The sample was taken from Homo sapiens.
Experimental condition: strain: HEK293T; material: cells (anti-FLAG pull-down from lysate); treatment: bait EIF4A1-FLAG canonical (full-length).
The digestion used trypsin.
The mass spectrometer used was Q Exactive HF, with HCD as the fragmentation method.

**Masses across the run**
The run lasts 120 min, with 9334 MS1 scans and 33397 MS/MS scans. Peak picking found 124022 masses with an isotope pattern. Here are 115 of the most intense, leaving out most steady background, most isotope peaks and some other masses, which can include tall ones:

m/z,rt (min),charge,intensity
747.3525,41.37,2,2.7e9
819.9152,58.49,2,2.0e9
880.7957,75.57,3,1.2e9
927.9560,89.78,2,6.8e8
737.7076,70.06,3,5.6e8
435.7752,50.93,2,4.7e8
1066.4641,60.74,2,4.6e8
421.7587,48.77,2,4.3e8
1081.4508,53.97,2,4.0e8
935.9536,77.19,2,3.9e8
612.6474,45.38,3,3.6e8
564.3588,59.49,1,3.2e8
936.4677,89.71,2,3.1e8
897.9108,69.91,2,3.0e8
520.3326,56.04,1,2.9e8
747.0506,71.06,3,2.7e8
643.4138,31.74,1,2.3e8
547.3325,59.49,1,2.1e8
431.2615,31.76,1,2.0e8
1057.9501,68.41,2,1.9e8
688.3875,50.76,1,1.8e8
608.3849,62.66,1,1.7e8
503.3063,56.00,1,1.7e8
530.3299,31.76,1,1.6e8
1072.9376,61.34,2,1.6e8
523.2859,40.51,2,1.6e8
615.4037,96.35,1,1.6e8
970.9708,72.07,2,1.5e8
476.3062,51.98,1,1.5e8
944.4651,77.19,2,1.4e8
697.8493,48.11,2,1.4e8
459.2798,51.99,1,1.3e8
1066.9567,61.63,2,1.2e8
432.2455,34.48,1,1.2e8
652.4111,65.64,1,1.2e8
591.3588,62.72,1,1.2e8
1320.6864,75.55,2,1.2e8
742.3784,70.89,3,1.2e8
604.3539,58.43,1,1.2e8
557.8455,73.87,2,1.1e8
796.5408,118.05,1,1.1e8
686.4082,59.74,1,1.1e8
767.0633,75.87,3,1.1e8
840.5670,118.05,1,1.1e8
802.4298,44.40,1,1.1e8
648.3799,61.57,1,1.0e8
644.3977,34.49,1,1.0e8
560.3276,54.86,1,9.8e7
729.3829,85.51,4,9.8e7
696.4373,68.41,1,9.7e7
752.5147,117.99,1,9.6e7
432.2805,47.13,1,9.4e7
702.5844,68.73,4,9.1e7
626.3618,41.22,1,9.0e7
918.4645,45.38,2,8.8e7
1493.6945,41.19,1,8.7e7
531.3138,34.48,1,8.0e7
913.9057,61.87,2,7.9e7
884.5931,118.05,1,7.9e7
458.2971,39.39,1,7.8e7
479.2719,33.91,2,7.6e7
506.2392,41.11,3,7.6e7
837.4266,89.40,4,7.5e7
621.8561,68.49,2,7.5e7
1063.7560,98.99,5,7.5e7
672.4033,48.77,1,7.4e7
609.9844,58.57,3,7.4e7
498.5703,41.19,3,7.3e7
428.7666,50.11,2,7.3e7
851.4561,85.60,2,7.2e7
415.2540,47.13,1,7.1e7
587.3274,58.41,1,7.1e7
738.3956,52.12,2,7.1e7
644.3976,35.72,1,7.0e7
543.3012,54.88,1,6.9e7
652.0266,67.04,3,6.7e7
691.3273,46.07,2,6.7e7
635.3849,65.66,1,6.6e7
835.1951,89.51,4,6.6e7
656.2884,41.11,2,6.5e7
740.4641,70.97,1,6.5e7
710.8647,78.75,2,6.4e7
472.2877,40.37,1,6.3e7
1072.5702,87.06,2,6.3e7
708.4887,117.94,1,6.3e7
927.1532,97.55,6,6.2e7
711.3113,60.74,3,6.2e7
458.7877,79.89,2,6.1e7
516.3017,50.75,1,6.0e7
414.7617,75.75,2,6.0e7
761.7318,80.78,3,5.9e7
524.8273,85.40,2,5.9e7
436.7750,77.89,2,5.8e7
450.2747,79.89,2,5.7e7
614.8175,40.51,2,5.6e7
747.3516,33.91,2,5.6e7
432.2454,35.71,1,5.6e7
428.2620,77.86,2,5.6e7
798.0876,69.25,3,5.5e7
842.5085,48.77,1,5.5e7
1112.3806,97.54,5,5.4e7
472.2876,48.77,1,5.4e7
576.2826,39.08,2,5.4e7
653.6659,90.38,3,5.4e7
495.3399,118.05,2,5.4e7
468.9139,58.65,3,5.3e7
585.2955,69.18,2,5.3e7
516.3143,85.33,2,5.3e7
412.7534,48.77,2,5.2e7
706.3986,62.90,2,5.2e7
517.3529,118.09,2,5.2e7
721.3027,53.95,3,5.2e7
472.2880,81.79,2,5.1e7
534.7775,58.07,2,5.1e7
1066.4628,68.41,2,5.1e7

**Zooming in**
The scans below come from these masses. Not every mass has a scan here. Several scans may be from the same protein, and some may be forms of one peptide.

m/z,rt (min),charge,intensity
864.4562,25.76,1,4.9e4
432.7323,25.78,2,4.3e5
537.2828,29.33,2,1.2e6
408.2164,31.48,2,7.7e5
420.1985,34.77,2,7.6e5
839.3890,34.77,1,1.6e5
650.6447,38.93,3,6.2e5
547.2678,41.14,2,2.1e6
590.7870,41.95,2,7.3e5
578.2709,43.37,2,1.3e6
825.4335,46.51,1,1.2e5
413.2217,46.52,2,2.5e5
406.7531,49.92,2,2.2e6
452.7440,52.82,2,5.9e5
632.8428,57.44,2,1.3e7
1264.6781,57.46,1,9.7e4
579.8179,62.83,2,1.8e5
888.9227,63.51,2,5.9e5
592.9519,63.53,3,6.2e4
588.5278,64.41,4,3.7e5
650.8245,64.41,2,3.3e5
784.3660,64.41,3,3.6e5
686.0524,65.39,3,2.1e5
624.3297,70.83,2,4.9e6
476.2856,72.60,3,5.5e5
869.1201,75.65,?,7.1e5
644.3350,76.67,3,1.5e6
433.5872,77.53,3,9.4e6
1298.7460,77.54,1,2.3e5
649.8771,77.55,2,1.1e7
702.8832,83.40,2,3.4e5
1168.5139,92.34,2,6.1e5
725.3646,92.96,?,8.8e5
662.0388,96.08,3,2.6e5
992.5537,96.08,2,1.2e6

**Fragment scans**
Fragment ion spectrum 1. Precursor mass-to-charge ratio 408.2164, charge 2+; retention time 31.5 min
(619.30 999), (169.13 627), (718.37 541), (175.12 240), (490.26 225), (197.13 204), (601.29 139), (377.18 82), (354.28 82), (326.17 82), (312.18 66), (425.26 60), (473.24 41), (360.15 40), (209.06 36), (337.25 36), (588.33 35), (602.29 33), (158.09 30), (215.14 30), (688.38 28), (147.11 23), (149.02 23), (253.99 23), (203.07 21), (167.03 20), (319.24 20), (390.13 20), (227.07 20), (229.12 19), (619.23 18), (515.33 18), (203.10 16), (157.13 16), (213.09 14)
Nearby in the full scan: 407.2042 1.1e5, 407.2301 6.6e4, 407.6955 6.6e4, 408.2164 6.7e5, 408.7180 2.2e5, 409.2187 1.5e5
Interpreted peaks: 175.12 -> y1+, 377.18 -> y3+, 490.26 -> y4+, 619.30 -> y5+, 718.37 -> y6+, 197.13 -> b2+, 326.17 -> b3+, 158.09 -> y1-NH3+, 360.15 -> y3-NH3+, 473.24 -> y4-NH3+, 601.29 -> y5-H2O+, 169.13 -> a2+, 203.07 -> int SD, 229.12 -> int VE
Candidates, best first: {"PVELSDR": "confident"}
Protein: T-complex protein 1 subunit delta (CCT4, P50991) (or a close relative)

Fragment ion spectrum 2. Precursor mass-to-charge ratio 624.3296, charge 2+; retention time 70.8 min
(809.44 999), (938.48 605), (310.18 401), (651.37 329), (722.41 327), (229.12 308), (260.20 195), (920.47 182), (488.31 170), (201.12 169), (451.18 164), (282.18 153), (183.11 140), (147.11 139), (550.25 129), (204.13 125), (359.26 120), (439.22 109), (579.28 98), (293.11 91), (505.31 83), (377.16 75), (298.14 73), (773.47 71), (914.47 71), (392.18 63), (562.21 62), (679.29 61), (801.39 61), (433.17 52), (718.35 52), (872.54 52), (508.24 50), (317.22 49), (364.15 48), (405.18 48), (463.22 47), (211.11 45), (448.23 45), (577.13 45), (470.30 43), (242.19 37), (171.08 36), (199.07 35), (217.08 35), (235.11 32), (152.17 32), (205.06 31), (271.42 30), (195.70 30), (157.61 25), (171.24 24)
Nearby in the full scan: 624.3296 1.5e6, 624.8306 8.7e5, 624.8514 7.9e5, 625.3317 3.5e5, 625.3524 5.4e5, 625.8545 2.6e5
Interpreted peaks: 147.11 -> y1+, 260.20 -> y2+, 359.26 -> y3+, 488.31 -> y4+, 651.37 -> y5+, 722.41 -> y6+, 809.44 -> y7+, 938.48 -> y8+, 211.11 -> b2+, 310.18 -> b3+, 439.22 -> b4+, 242.19 -> y2-H2O+, 470.30 -> y4-H2O+, 920.47 -> y8-H2O+, 508.24 -> b5-H2O+, 579.28 -> b6-H2O+, 183.11 -> a2+, 282.18 -> a3+, 199.07 -> int ES-H2O, 201.12 -> int VE-CO, 217.08 -> int ES, 229.12 -> int VE, 293.11 -> int YE, 364.15 -> int AYE, 392.18 -> int YEV, 451.18 -> int ESAY, 463.22 -> int AYEV
Candidates, best first: {"[Gln->pyro-Glu]-QVVESAYEVIK": "confident"}
Protein: L-lactate dehydrogenase A chain (LDHA, P00338)

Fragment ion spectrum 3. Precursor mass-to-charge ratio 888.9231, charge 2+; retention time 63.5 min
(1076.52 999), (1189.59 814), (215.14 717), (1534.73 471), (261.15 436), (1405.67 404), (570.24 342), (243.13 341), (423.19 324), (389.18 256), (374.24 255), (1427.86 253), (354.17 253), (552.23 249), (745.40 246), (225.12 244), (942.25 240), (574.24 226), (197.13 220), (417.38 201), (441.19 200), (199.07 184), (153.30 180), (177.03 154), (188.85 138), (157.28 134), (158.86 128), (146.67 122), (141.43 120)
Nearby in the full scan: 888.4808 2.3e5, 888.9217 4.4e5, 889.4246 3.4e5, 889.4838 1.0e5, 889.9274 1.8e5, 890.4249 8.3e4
Interpreted peaks: 261.15 -> y2+, 374.24 -> y3+, 745.40 -> y6+, 1076.52 -> y9+, 1189.59 -> y10+, 1405.67 -> y12+, 1534.73 -> y13+, 243.13 -> b2+, 225.12 -> b2-H2O+, 354.17 -> b3-H2O+, 441.19 -> b4-H2O+, 570.24 -> b5-H2O+, 215.14 -> a2+
Candidates, best first: {"EIESEIDSEEELINK": "confident"}
Protein: DNA replication licensing factor MCM6 (MCM6, Q14566)

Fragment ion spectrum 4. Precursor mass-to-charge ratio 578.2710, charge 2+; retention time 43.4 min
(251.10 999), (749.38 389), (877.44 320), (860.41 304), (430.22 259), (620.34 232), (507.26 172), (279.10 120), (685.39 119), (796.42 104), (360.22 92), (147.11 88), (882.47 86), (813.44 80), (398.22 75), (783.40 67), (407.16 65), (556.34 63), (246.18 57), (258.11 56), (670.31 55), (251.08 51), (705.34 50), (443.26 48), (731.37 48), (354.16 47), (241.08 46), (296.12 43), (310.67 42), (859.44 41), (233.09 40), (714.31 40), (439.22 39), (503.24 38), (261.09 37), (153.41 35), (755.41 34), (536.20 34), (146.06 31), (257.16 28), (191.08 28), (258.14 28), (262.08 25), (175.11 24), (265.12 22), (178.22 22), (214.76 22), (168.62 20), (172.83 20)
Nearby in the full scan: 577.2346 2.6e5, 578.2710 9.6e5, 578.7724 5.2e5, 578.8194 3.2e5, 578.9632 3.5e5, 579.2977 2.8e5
Interpreted peaks: 147.11 -> y1+, 246.18 -> y2+, 360.22 -> y3+, 507.26 -> y4+, 620.34 -> y5+, 310.67 -> y5++, 749.38 -> y6+, 877.44 -> y7+, 279.10 -> b2+, 407.16 -> b3+, 536.20 -> b4+, 443.26 -> y4-CH4SO+, 556.34 -> y5-CH4SO+, 685.39 -> y6-CH4SO+, 731.37 -> y6-H2O+, 813.44 -> y7-CH4SO+, 859.44 -> y7-H2O+, 860.41 -> y7-NH3+, 430.22 -> y7-H2O++, 261.09 -> b2-H2O+, 251.10 -> a2+, 258.11 -> int QE, 262.08 -> int M[Oxidation]N
Candidates, best first: {"DYQELM[Oxidation]NVK": "confident"}
Protein: Keratin, type II cytoskeletal 2 epidermal (KRT2, P35908) (or a close relative), a common contaminant

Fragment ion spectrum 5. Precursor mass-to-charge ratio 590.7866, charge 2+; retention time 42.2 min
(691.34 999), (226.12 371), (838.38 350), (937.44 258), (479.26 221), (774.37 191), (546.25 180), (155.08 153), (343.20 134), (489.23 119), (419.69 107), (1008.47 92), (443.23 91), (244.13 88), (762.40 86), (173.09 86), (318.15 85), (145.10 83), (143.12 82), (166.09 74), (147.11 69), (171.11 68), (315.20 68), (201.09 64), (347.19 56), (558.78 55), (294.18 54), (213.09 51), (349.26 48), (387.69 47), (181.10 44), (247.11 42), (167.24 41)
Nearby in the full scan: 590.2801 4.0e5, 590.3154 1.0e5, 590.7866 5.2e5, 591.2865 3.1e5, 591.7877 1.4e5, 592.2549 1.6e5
Interpreted peaks: 147.11 -> y1+, 294.18 -> y2+, 479.26 -> y4+, 691.34 -> y6+, 838.38 -> y7+, 419.69 -> y7++, 937.44 -> y8+, 1008.47 -> y9+, 173.09 -> b2+, 244.13 -> b3+, 343.20 -> b4+, 774.37 -> y7-CH4SO+, 387.69 -> y7-CH4SO++, 155.08 -> b2-H2O+, 226.12 -> b3-H2O+, 145.10 -> a2+, 315.20 -> a4+, 558.78 -> p-CH4SO++, 143.12 -> int AV-CO, 171.11 -> int AV, 213.09 -> int PD, 247.11 -> int VM[Oxidation], 318.15 -> int AVM[Oxidation]
Candidates, best first: {"ATAVM[Oxidation]PDGQFK": "confident"}
Protein: Peroxiredoxin-1 (PRDX1, Q06830)

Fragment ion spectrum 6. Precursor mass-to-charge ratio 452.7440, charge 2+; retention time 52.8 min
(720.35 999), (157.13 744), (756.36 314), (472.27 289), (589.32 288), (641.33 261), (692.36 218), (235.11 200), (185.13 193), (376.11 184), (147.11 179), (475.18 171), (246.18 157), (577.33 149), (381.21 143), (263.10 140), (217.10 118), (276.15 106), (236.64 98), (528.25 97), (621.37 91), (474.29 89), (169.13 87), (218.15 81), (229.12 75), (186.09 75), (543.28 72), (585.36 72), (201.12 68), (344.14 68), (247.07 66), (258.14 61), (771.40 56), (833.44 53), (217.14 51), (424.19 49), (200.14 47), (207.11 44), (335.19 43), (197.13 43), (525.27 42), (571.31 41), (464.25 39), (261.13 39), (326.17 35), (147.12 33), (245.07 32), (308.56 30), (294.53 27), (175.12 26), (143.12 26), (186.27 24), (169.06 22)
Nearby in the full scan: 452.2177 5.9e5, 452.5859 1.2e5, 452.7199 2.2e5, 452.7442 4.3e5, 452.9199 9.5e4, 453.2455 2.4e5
Interpreted peaks: 147.11 -> y1+, 246.18 -> y2+, 474.29 -> y4+, 589.32 -> y5+, 720.35 -> y6+, 833.44 -> y7+, 185.13 -> b2+, 571.31 -> y5-H2O+, 157.13 -> a2+, 201.12 -> int EV-CO, 229.12 -> int EV, 245.07 -> int DE, 247.07 -> int MD, 344.14 -> int DEV, 376.11 -> int MDE, 475.18 -> int MDEV
Candidates, best first: {"ALMDEVVK": "confident"}
Protein: Phosphoglycerate kinase 1 (PGK1, P00558)

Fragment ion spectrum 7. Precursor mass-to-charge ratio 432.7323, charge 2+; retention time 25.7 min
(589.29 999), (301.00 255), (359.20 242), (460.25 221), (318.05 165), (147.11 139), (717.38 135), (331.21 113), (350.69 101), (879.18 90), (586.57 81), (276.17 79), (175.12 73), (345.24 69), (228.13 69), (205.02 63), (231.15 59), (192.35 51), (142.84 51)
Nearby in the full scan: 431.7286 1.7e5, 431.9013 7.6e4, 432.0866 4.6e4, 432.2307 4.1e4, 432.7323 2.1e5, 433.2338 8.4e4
Interpreted peaks: 175.12 -> y1+, 331.21 -> y3+, 460.25 -> y4+, 589.29 -> y5+, 359.20 -> y6++, 276.17 -> b2+, 350.69 -> y6-NH3++
Candidates, best first: {"FKEEGVR": "confident"}
Protein: Isoleucine--tRNA ligase, cytoplasmic (IARS1, P41252)

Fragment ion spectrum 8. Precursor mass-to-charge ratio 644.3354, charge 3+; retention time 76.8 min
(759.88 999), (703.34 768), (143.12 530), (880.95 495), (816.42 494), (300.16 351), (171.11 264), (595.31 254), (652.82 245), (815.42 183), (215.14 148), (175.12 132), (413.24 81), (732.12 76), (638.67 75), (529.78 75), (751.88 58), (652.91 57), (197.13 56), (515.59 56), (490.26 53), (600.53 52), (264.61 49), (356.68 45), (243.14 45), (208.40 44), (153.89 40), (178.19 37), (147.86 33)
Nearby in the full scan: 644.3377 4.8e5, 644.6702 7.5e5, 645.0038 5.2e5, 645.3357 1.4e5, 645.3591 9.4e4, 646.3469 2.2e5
Interpreted peaks: 175.12 -> y1+, 490.26 -> y4+, 815.42 -> y7+, 529.78 -> y9++, 595.31 -> y10++, 652.82 -> y11++, 703.34 -> y12++, 759.88 -> y13++, 816.42 -> y14++, 880.95 -> y15++, 171.11 -> b2+, 300.16 -> b3+, 413.24 -> b4+, 143.12 -> a2+, 638.67 -> p-NH3+++, 197.13 -> int PV, 215.14 -> int LT, 243.14 -> int IE
Candidates, best first: {"GIEILTDMSRPVELSDR": "confident"}
Protein: T-complex protein 1 subunit delta (CCT4, P50991)

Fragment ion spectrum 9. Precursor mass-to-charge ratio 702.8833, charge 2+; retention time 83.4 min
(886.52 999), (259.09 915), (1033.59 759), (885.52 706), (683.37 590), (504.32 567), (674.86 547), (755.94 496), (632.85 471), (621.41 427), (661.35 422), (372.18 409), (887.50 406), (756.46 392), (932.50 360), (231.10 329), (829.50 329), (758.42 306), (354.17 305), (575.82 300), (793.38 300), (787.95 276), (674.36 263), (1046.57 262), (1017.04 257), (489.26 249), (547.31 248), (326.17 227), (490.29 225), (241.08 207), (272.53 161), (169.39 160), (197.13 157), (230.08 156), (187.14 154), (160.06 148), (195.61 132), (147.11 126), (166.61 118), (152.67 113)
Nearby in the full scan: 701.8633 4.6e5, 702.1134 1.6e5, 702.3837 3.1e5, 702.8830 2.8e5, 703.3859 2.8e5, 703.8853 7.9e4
Interpreted peaks: none made
Candidates, best first: not identified

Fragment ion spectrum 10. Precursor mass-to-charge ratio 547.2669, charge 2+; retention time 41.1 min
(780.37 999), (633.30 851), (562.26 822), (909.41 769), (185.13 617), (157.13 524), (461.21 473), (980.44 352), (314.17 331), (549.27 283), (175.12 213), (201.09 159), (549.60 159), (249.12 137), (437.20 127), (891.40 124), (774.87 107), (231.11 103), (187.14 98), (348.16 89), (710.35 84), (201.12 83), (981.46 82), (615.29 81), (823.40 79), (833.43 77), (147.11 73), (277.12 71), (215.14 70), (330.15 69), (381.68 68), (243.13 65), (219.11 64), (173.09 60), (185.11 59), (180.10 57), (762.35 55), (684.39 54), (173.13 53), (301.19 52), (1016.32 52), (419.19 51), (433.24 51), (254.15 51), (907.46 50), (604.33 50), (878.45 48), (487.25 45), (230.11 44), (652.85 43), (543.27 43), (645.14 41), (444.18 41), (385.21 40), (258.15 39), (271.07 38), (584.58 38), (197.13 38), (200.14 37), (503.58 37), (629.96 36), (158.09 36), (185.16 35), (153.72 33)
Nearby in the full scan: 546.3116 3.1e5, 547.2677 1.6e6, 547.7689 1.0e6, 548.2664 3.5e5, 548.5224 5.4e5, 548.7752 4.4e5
Interpreted peaks: 147.11 -> y1+, 780.37 -> y7+, 909.41 -> y8+, 980.44 -> y9+, 185.13 -> b2+, 314.17 -> b3+, 385.21 -> b4+, 762.35 -> y7-H2O+, 381.68 -> y7-H2O++, 891.40 -> y8-H2O+, 157.13 -> a2+, 173.09 -> int AE-CO, 201.09 -> int AE
Candidates, best first: {"IAEAGSRM[Oxidation]DK": "likely"}
Protein: Catenin alpha-1 (CTNNA1, P35221) (or a close relative), if the peptide is right

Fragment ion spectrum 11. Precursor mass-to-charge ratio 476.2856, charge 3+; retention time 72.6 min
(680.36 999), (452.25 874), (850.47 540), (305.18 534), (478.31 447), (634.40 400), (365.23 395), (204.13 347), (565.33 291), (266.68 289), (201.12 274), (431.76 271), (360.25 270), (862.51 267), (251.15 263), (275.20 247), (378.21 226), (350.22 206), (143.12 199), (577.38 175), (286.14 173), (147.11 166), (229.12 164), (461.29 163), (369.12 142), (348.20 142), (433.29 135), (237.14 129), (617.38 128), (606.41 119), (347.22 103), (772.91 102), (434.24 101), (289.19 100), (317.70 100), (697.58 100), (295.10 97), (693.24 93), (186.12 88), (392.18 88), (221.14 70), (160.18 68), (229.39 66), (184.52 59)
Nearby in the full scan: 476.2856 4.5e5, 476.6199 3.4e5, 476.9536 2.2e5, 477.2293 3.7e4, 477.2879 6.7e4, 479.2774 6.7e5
Interpreted peaks: 147.11 -> y1+, 204.13 -> y2+, 305.18 -> y3+, 452.25 -> y4+, 565.33 -> y5+, 680.36 -> y6+, 850.47 -> y8+, 365.23 -> b3+, 478.31 -> b4+, 577.38 -> b5+, 289.19 -> b5++, 634.40 -> b6+, 317.70 -> b6++, 862.51 -> b8+, 431.76 -> b8++, 186.12 -> y2-H2O+, 434.24 -> y4-H2O+, 347.22 -> b3-H2O+, 348.20 -> b3-NH3+, 461.29 -> b4-NH3+, 617.38 -> b6-NH3+, 606.41 -> a6+, 201.12 -> int ID-CO, 229.12 -> int ID, 237.14 -> int VH, 251.15 -> int HL, 286.14 -> int GID, 350.22 -> int VHL
Candidates, best first: {"KVHLVGIDIFTGK": "confident"}
Protein: Eukaryotic translation initiation factor 5A-1 (EIF5A, P63241) (or a close relative)

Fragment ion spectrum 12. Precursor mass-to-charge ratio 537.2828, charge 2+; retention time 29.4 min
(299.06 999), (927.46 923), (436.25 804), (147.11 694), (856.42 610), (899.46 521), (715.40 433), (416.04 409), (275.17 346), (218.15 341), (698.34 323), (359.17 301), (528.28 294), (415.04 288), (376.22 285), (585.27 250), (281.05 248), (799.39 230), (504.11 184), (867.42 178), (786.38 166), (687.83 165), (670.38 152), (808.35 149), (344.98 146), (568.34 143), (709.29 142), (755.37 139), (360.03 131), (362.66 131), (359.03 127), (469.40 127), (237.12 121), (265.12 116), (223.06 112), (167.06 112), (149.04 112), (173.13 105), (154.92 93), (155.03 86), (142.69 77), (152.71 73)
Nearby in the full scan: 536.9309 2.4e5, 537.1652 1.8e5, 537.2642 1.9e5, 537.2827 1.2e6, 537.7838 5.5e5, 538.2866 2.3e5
Interpreted peaks: 147.11 -> y1+, 218.15 -> y2+, 275.17 -> y3+, 376.22 -> y4+, 715.40 -> y7+, 436.25 -> y8++, 359.17 -> b3+, 585.27 -> b5+, 698.34 -> b6+, 799.39 -> b7+, 856.42 -> b8+, 927.46 -> b9+, 899.46 -> a9+, 528.28 -> p-H2O++
Candidates, best first: {"SDRPELTGAK": "confident"}
Protein: Electron transfer flavoprotein subunit alpha, mitochondrial (ETFA, P13804)

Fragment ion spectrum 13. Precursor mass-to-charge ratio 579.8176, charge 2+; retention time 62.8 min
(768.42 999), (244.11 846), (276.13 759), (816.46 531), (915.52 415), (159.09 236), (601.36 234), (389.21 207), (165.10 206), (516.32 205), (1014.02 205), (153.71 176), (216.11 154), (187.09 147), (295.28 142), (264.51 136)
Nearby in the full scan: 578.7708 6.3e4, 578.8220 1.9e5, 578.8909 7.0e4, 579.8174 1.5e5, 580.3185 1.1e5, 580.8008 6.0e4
Interpreted peaks: 389.21 -> y4+, 601.36 -> y6+, 816.46 -> y8+, 915.52 -> y9+, 244.11 -> b2+, 216.11 -> a2+, 159.09 -> imm W
Candidates, best first: {"GWVNTLVGGQK": "probable"}
Protein: Insulin-degrading enzyme (IDE, P14735)

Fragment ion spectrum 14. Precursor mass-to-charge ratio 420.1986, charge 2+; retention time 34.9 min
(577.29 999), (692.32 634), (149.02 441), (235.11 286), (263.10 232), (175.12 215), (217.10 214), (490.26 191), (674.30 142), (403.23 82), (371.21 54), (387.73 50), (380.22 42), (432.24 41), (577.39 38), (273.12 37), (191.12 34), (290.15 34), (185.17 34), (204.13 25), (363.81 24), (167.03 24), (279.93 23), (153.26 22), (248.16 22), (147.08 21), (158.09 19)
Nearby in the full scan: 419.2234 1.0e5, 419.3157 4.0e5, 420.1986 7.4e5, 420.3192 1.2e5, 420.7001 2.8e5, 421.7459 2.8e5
Interpreted peaks: 175.12 -> y1+, 290.15 -> y2+, 403.23 -> y3+, 490.26 -> y4+, 577.29 -> y5+, 692.32 -> y6+, 263.10 -> b2+, 158.09 -> y1-NH3+, 273.12 -> y2-NH3+, 235.11 -> a2+
Candidates, best first: {"FDSSLDR": "confident"}
Protein: Peptidyl-prolyl cis-trans isomerase FKBP4 (FKBP4, Q02790)

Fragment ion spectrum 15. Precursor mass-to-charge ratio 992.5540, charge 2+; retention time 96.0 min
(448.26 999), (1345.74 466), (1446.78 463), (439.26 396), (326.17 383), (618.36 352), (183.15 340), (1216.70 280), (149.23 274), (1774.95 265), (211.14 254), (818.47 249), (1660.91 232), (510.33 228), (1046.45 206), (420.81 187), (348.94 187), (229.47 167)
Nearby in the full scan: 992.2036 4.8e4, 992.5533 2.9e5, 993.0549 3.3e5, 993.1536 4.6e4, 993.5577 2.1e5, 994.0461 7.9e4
Interpreted peaks: 448.26 -> y4+, 618.36 -> y6+, 818.47 -> y8+, 1216.70 -> y12+, 1345.74 -> y13+, 1446.78 -> y14+, 211.14 -> b2+, 439.26 -> b4+, 183.15 -> a2+, 326.17 -> int PID
Candidates, best first: {"LPIDVTEGEVISLGLPFGK": "confident"}
Protein: Polypyrimidine tract-binding protein 1 (PTBP1, P26599)

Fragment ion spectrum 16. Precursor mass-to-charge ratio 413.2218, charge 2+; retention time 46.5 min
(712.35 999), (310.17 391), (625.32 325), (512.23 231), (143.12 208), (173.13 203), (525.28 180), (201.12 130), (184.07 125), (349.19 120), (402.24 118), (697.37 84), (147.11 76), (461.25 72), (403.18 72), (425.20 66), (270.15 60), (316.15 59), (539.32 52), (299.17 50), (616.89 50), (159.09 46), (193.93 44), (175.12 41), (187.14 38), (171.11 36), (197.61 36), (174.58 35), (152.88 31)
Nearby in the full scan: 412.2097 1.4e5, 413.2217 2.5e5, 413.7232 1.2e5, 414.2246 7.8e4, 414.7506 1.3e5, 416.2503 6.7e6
Interpreted peaks: 147.11 -> y1+, 310.17 -> y2+, 425.20 -> y3+, 512.23 -> y4+, 625.32 -> y5+, 712.35 -> y6+, 201.12 -> b2+, 173.13 -> a2+, 316.15 -> int LSD, 403.18 -> int SLSD
Candidates, best first: {"ISLSDYK": "confident"}
Protein: Peroxiredoxin-1 (PRDX1, Q06830)

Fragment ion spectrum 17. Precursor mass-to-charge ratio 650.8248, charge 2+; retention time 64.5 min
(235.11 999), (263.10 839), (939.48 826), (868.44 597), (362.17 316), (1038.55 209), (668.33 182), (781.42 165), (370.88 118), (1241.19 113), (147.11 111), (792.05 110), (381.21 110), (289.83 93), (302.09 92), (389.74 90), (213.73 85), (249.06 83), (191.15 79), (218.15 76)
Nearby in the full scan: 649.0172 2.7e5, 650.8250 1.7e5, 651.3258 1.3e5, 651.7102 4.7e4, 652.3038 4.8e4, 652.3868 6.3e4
Interpreted peaks: 147.11 -> y1+, 218.15 -> y2+, 381.21 -> y3+, 668.33 -> y6+, 868.44 -> y8+, 939.48 -> y9+, 1038.55 -> y10+, 263.10 -> b2+, 362.17 -> b3+, 235.11 -> a2+
Candidates, best first: {"DFVASIDATYAK": "confident"}
Protein: DNA replication licensing factor MCM3 (MCM3, P25205)

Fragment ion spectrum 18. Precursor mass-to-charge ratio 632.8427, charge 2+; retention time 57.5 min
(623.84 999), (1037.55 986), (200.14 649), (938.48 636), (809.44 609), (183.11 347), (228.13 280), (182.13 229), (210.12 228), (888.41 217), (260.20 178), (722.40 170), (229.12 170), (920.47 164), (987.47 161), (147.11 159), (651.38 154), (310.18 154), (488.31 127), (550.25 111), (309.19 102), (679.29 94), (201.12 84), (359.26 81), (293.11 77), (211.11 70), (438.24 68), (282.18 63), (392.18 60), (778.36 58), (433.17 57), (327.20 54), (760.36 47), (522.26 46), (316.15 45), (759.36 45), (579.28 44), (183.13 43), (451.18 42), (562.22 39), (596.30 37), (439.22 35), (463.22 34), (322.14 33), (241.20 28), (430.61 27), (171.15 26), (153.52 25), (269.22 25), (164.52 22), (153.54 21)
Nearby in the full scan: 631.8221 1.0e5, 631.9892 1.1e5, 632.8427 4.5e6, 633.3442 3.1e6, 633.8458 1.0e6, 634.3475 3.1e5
Relative to scan 2, this peptide measures about 17.03 Da heavier. Shared peaks include scan 2's y1+, y2+, y3+, y4+, y5+, y6+, y7+ and y8+. Moved by the same mass: scan 2's b2+ to 228.13, b3+ to 327.20.
Interpreted peaks: 147.11 -> y1+, 260.20 -> y2+, 359.26 -> y3+, 488.31 -> y4+, 651.38 -> y5+, 722.40 -> y6+, 809.44 -> y7+, 938.48 -> y8+, 1037.55 -> y9+, 228.13 -> b2+, 327.20 -> b3+, 920.47 -> y8-H2O+, 210.12 -> b2-H2O+, 211.11 -> b2-NH3+, 309.19 -> b3-H2O+, 310.18 -> b3-NH3+, 438.24 -> b4-H2O+, 439.22 -> b4-NH3+, 596.30 -> b6-H2O+, 759.36 -> b7-H2O+, 888.41 -> b8-H2O+, 987.47 -> b9-H2O+, 200.14 -> a2+, 623.84 -> p-H2O++, 201.12 -> int VE-CO, 229.12 -> int VE, 293.11 -> int YE, 316.15 -> int VES, 322.14 -> int SAY, 392.18 -> int YEV, 451.18 -> int ESAY, 463.22 -> int AYEV
Candidates, best first: {"QVVESAYEVIK": "confident"}
Protein: L-lactate dehydrogenase A chain (LDHA, P00338)

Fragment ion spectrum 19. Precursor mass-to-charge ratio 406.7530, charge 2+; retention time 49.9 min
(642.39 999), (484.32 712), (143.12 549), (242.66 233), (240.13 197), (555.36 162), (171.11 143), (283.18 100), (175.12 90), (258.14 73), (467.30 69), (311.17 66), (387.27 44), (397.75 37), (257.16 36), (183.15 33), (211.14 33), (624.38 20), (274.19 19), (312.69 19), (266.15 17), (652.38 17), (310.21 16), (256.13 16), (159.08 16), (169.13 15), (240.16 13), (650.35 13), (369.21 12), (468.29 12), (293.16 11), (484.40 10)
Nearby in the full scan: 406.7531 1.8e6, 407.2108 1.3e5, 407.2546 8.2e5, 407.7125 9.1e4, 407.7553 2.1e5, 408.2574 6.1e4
Interpreted peaks: 175.12 -> y1+, 484.32 -> y4+, 242.66 -> y4++, 555.36 -> y5+, 642.39 -> y6+, 171.11 -> b2+, 258.14 -> b3+, 467.30 -> y4-NH3+, 624.38 -> y6-H2O+, 312.69 -> y6-H2O++, 240.13 -> b3-H2O+, 311.17 -> b4-H2O+, 143.12 -> a2+, 397.75 -> p-H2O++, 159.08 -> int SA, 183.15 -> int PL-CO, 211.14 -> int PL, 310.21 -> int VPL
Candidates, best first: {"GLSAVPLR": "likely", "GLSAPVLR": "unlikely"}
The order of two neighbouring residues is in doubt.
Protein: Dihydrolipoyl dehydrogenase, mitochondrial (DLD, P09622), if the peptide is right

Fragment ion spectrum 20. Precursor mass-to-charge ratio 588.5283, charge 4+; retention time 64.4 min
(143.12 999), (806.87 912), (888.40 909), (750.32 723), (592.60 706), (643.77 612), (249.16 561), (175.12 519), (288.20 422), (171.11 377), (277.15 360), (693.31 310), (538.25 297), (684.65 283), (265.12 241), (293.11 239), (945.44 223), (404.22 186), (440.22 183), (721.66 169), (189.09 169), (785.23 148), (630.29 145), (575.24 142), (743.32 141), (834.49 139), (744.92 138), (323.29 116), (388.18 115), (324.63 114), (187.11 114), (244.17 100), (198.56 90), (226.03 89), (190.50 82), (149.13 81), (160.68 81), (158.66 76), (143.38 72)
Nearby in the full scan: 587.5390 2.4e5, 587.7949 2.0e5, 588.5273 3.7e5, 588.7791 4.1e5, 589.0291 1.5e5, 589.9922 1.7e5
Interpreted peaks: 175.12 -> y1+, 404.22 -> y3+, 575.24 -> y9++, 643.77 -> y10++, 693.31 -> y11++, 750.32 -> y12++, 806.87 -> y13++, 538.25 -> y13+++, 888.40 -> y14++, 592.60 -> y14+++, 630.29 -> y15+++, 684.65 -> y16+++, 171.11 -> b2+, 143.12 -> a2+, 249.16 -> int YL-CO, 265.12 -> int EY-CO, 277.15 -> int YL, 293.11 -> int EY
Candidates, best first: {"GLEYLYLNVHDEDRDDQTR": "confident"}
Protein: Cytoplasmic dynein 1 light intermediate chain 1 (DYNC1LI1, Q9Y6G9)

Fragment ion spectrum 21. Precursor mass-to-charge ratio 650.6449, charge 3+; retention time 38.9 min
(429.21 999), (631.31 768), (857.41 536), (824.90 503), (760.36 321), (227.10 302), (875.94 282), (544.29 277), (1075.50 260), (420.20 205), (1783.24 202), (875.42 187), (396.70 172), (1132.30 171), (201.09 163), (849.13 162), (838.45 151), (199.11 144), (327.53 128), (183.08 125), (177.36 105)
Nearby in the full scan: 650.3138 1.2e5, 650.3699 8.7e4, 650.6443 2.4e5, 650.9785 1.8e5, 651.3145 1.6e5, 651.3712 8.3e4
Interpreted peaks: 544.29 -> y5+, 631.31 -> y6+, 760.36 -> y7+, 857.41 -> y8+, 429.21 -> y8++, 824.90 -> y15++, 875.42 -> y16++, 201.09 -> b2+, 420.20 -> y8-H2O++, 183.08 -> b2-H2O+, 1075.50 -> b10-H2O+, 199.11 -> int TP, 227.10 -> int EP
Candidates, best first: {"EATPVVHETEPESGSQPR": "probable"}
Protein: Protein PRRC2C (PRRC2C, Q9Y520)

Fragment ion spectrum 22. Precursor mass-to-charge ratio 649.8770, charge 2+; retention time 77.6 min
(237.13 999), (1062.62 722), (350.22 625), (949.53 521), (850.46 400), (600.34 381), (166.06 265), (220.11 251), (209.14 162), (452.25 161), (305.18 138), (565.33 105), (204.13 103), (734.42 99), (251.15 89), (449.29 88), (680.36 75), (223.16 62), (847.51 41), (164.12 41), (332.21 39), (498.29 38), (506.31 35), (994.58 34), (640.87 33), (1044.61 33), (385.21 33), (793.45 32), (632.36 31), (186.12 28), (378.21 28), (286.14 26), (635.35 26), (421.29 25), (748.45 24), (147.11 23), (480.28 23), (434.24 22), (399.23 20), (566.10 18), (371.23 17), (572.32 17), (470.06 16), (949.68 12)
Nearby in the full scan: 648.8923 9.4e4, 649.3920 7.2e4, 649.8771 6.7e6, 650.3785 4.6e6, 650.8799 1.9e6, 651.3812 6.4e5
Against scan 11, the neutral mass is about 128.10 Da lighter. Shared peaks include that scan's y1+, y2+, y3+, y4+, y5+, y6+ and y8+. Shifted by that mass: scan 11's b3+ to 237.13 (b2+ here), b4+ to 350.22 (b3+ here), b5+ to 449.29 (b4+ here), b6+ to 506.31 (b5+ here), b8+ to 734.42 (b7+ here).
Interpreted peaks: 147.11 -> y1+, 204.13 -> y2+, 305.18 -> y3+, 452.25 -> y4+, 565.33 -> y5+, 680.36 -> y6+, 793.45 -> y7+, 850.46 -> y8+, 949.53 -> y9+, 1062.62 -> y10+, 600.34 -> y11++, 237.13 -> b2+, 350.22 -> b3+, 449.29 -> b4+, 506.31 -> b5+, 734.42 -> b7+, 847.51 -> b8+, 994.58 -> b9+, 186.12 -> y2-H2O+, 434.24 -> y4-H2O+, 1044.61 -> y10-H2O+, 332.21 -> b3-H2O+, 209.14 -> a2+, 421.29 -> a4+, 640.87 -> p-H2O++, 223.16 -> int HL-CO, 251.15 -> int HL, 286.14 -> int GID, 385.21 -> int VGID, 399.23 -> int GIDI
Candidates, best first: {"VHLVGIDIFTGK": "confident"}
Protein: Eukaryotic translation initiation factor 5A-1 (EIF5A, P63241) (or a close relative)

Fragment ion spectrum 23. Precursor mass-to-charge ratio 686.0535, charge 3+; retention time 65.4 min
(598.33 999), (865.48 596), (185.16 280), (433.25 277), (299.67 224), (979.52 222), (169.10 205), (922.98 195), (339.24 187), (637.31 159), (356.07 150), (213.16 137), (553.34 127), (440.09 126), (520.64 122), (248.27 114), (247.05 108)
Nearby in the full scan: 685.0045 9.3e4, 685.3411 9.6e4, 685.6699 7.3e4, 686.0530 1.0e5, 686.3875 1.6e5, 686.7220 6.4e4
Interpreted peaks: 598.33 -> y5+, 299.67 -> y5++, 865.48 -> y8+, 433.25 -> y8++, 213.16 -> b2+, 185.16 -> a2+, 169.10 -> int PA, 339.24 -> int PIK
Candidates, best first: {"VLPIKPADVEEPAVPQTPR": "possible"}
Protein: RNA-binding protein 33 (RBM33, Q96EV2), if the peptide is right

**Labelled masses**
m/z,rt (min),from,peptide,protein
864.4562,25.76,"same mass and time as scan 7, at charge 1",FKEEGVR,IARS1
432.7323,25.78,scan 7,FKEEGVR,IARS1
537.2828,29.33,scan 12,SDRPELTGAK,ETFA
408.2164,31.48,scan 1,PVELSDR,CCT4 (or a close relative)
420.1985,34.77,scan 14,FDSSLDR,FKBP4
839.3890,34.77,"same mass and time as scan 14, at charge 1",FDSSLDR,FKBP4
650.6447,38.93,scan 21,EATPVVHETEPESGSQPR,PRRC2C
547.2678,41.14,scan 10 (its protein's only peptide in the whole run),IAEAGSRM[Oxidation]DK (uncertain),"CTNNA1 (or a close relative), if the peptide is right (rests on one peptide)"
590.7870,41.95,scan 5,ATAVM[Oxidation]PDGQFK,PRDX1
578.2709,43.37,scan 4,DYQELM[Oxidation]NVK,"KRT2 (or a close relative), a contaminant"
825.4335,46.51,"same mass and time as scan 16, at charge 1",ISLSDYK,PRDX1
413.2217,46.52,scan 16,ISLSDYK,PRDX1
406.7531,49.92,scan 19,GLSAVPLR (uncertain),"DLD, if the peptide is right"
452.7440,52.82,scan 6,ALMDEVVK,PGK1
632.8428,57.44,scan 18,QVVESAYEVIK,LDHA
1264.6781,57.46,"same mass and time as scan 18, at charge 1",QVVESAYEVIK,LDHA
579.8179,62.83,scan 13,GWVNTLVGGQK,IDE
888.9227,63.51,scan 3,EIESEIDSEEELINK,MCM6
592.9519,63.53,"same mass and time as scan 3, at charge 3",EIESEIDSEEELINK,MCM6
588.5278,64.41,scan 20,GLEYLYLNVHDEDRDDQTR,DYNC1LI1
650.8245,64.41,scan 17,DFVASIDATYAK,MCM3
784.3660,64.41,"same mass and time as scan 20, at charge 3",GLEYLYLNVHDEDRDDQTR,DYNC1LI1
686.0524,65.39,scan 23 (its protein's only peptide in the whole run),VLPIKPADVEEPAVPQTPR (uncertain),"RBM33, if the peptide is right (rests on one peptide)"
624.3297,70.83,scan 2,[Gln->pyro-Glu]-QVVESAYEVIK,LDHA
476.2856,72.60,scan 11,KVHLVGIDIFTGK,EIF5A (or a close relative)
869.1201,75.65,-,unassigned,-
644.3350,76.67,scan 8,GIEILTDMSRPVELSDR,CCT4
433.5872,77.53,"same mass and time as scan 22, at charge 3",VHLVGIDIFTGK,EIF5A (or a close relative)
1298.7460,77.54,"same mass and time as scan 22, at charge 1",VHLVGIDIFTGK,EIF5A (or a close relative)
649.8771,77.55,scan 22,VHLVGIDIFTGK,EIF5A (or a close relative)
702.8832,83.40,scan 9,unassigned,-
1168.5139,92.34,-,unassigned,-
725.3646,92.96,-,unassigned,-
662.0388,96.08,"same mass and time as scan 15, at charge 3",LPIDVTEGEVISLGLPFGK,PTBP1
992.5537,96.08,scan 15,LPIDVTEGEVISLGLPFGK,PTBP1

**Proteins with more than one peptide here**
- Scans 1 and 8: 2 peptides of T-complex protein 1 subunit delta (CCT4, P50991). These scans cover residues 144-160 of its 539 residues. 1 of the peptides could also come from a close relative.
- Scans 5 and 16: 2 peptides of Peroxiredoxin-1 (PRDX1, Q06830). These scans cover residues 17-27 and 29-35 of its 199 residues.
- Scans 11 and 22: 2 peptides of Eukaryotic translation initiation factor 5A-1 (EIF5A, P63241). These scans cover residues 55-67 of its 154 residues. Each could also come from a close relative.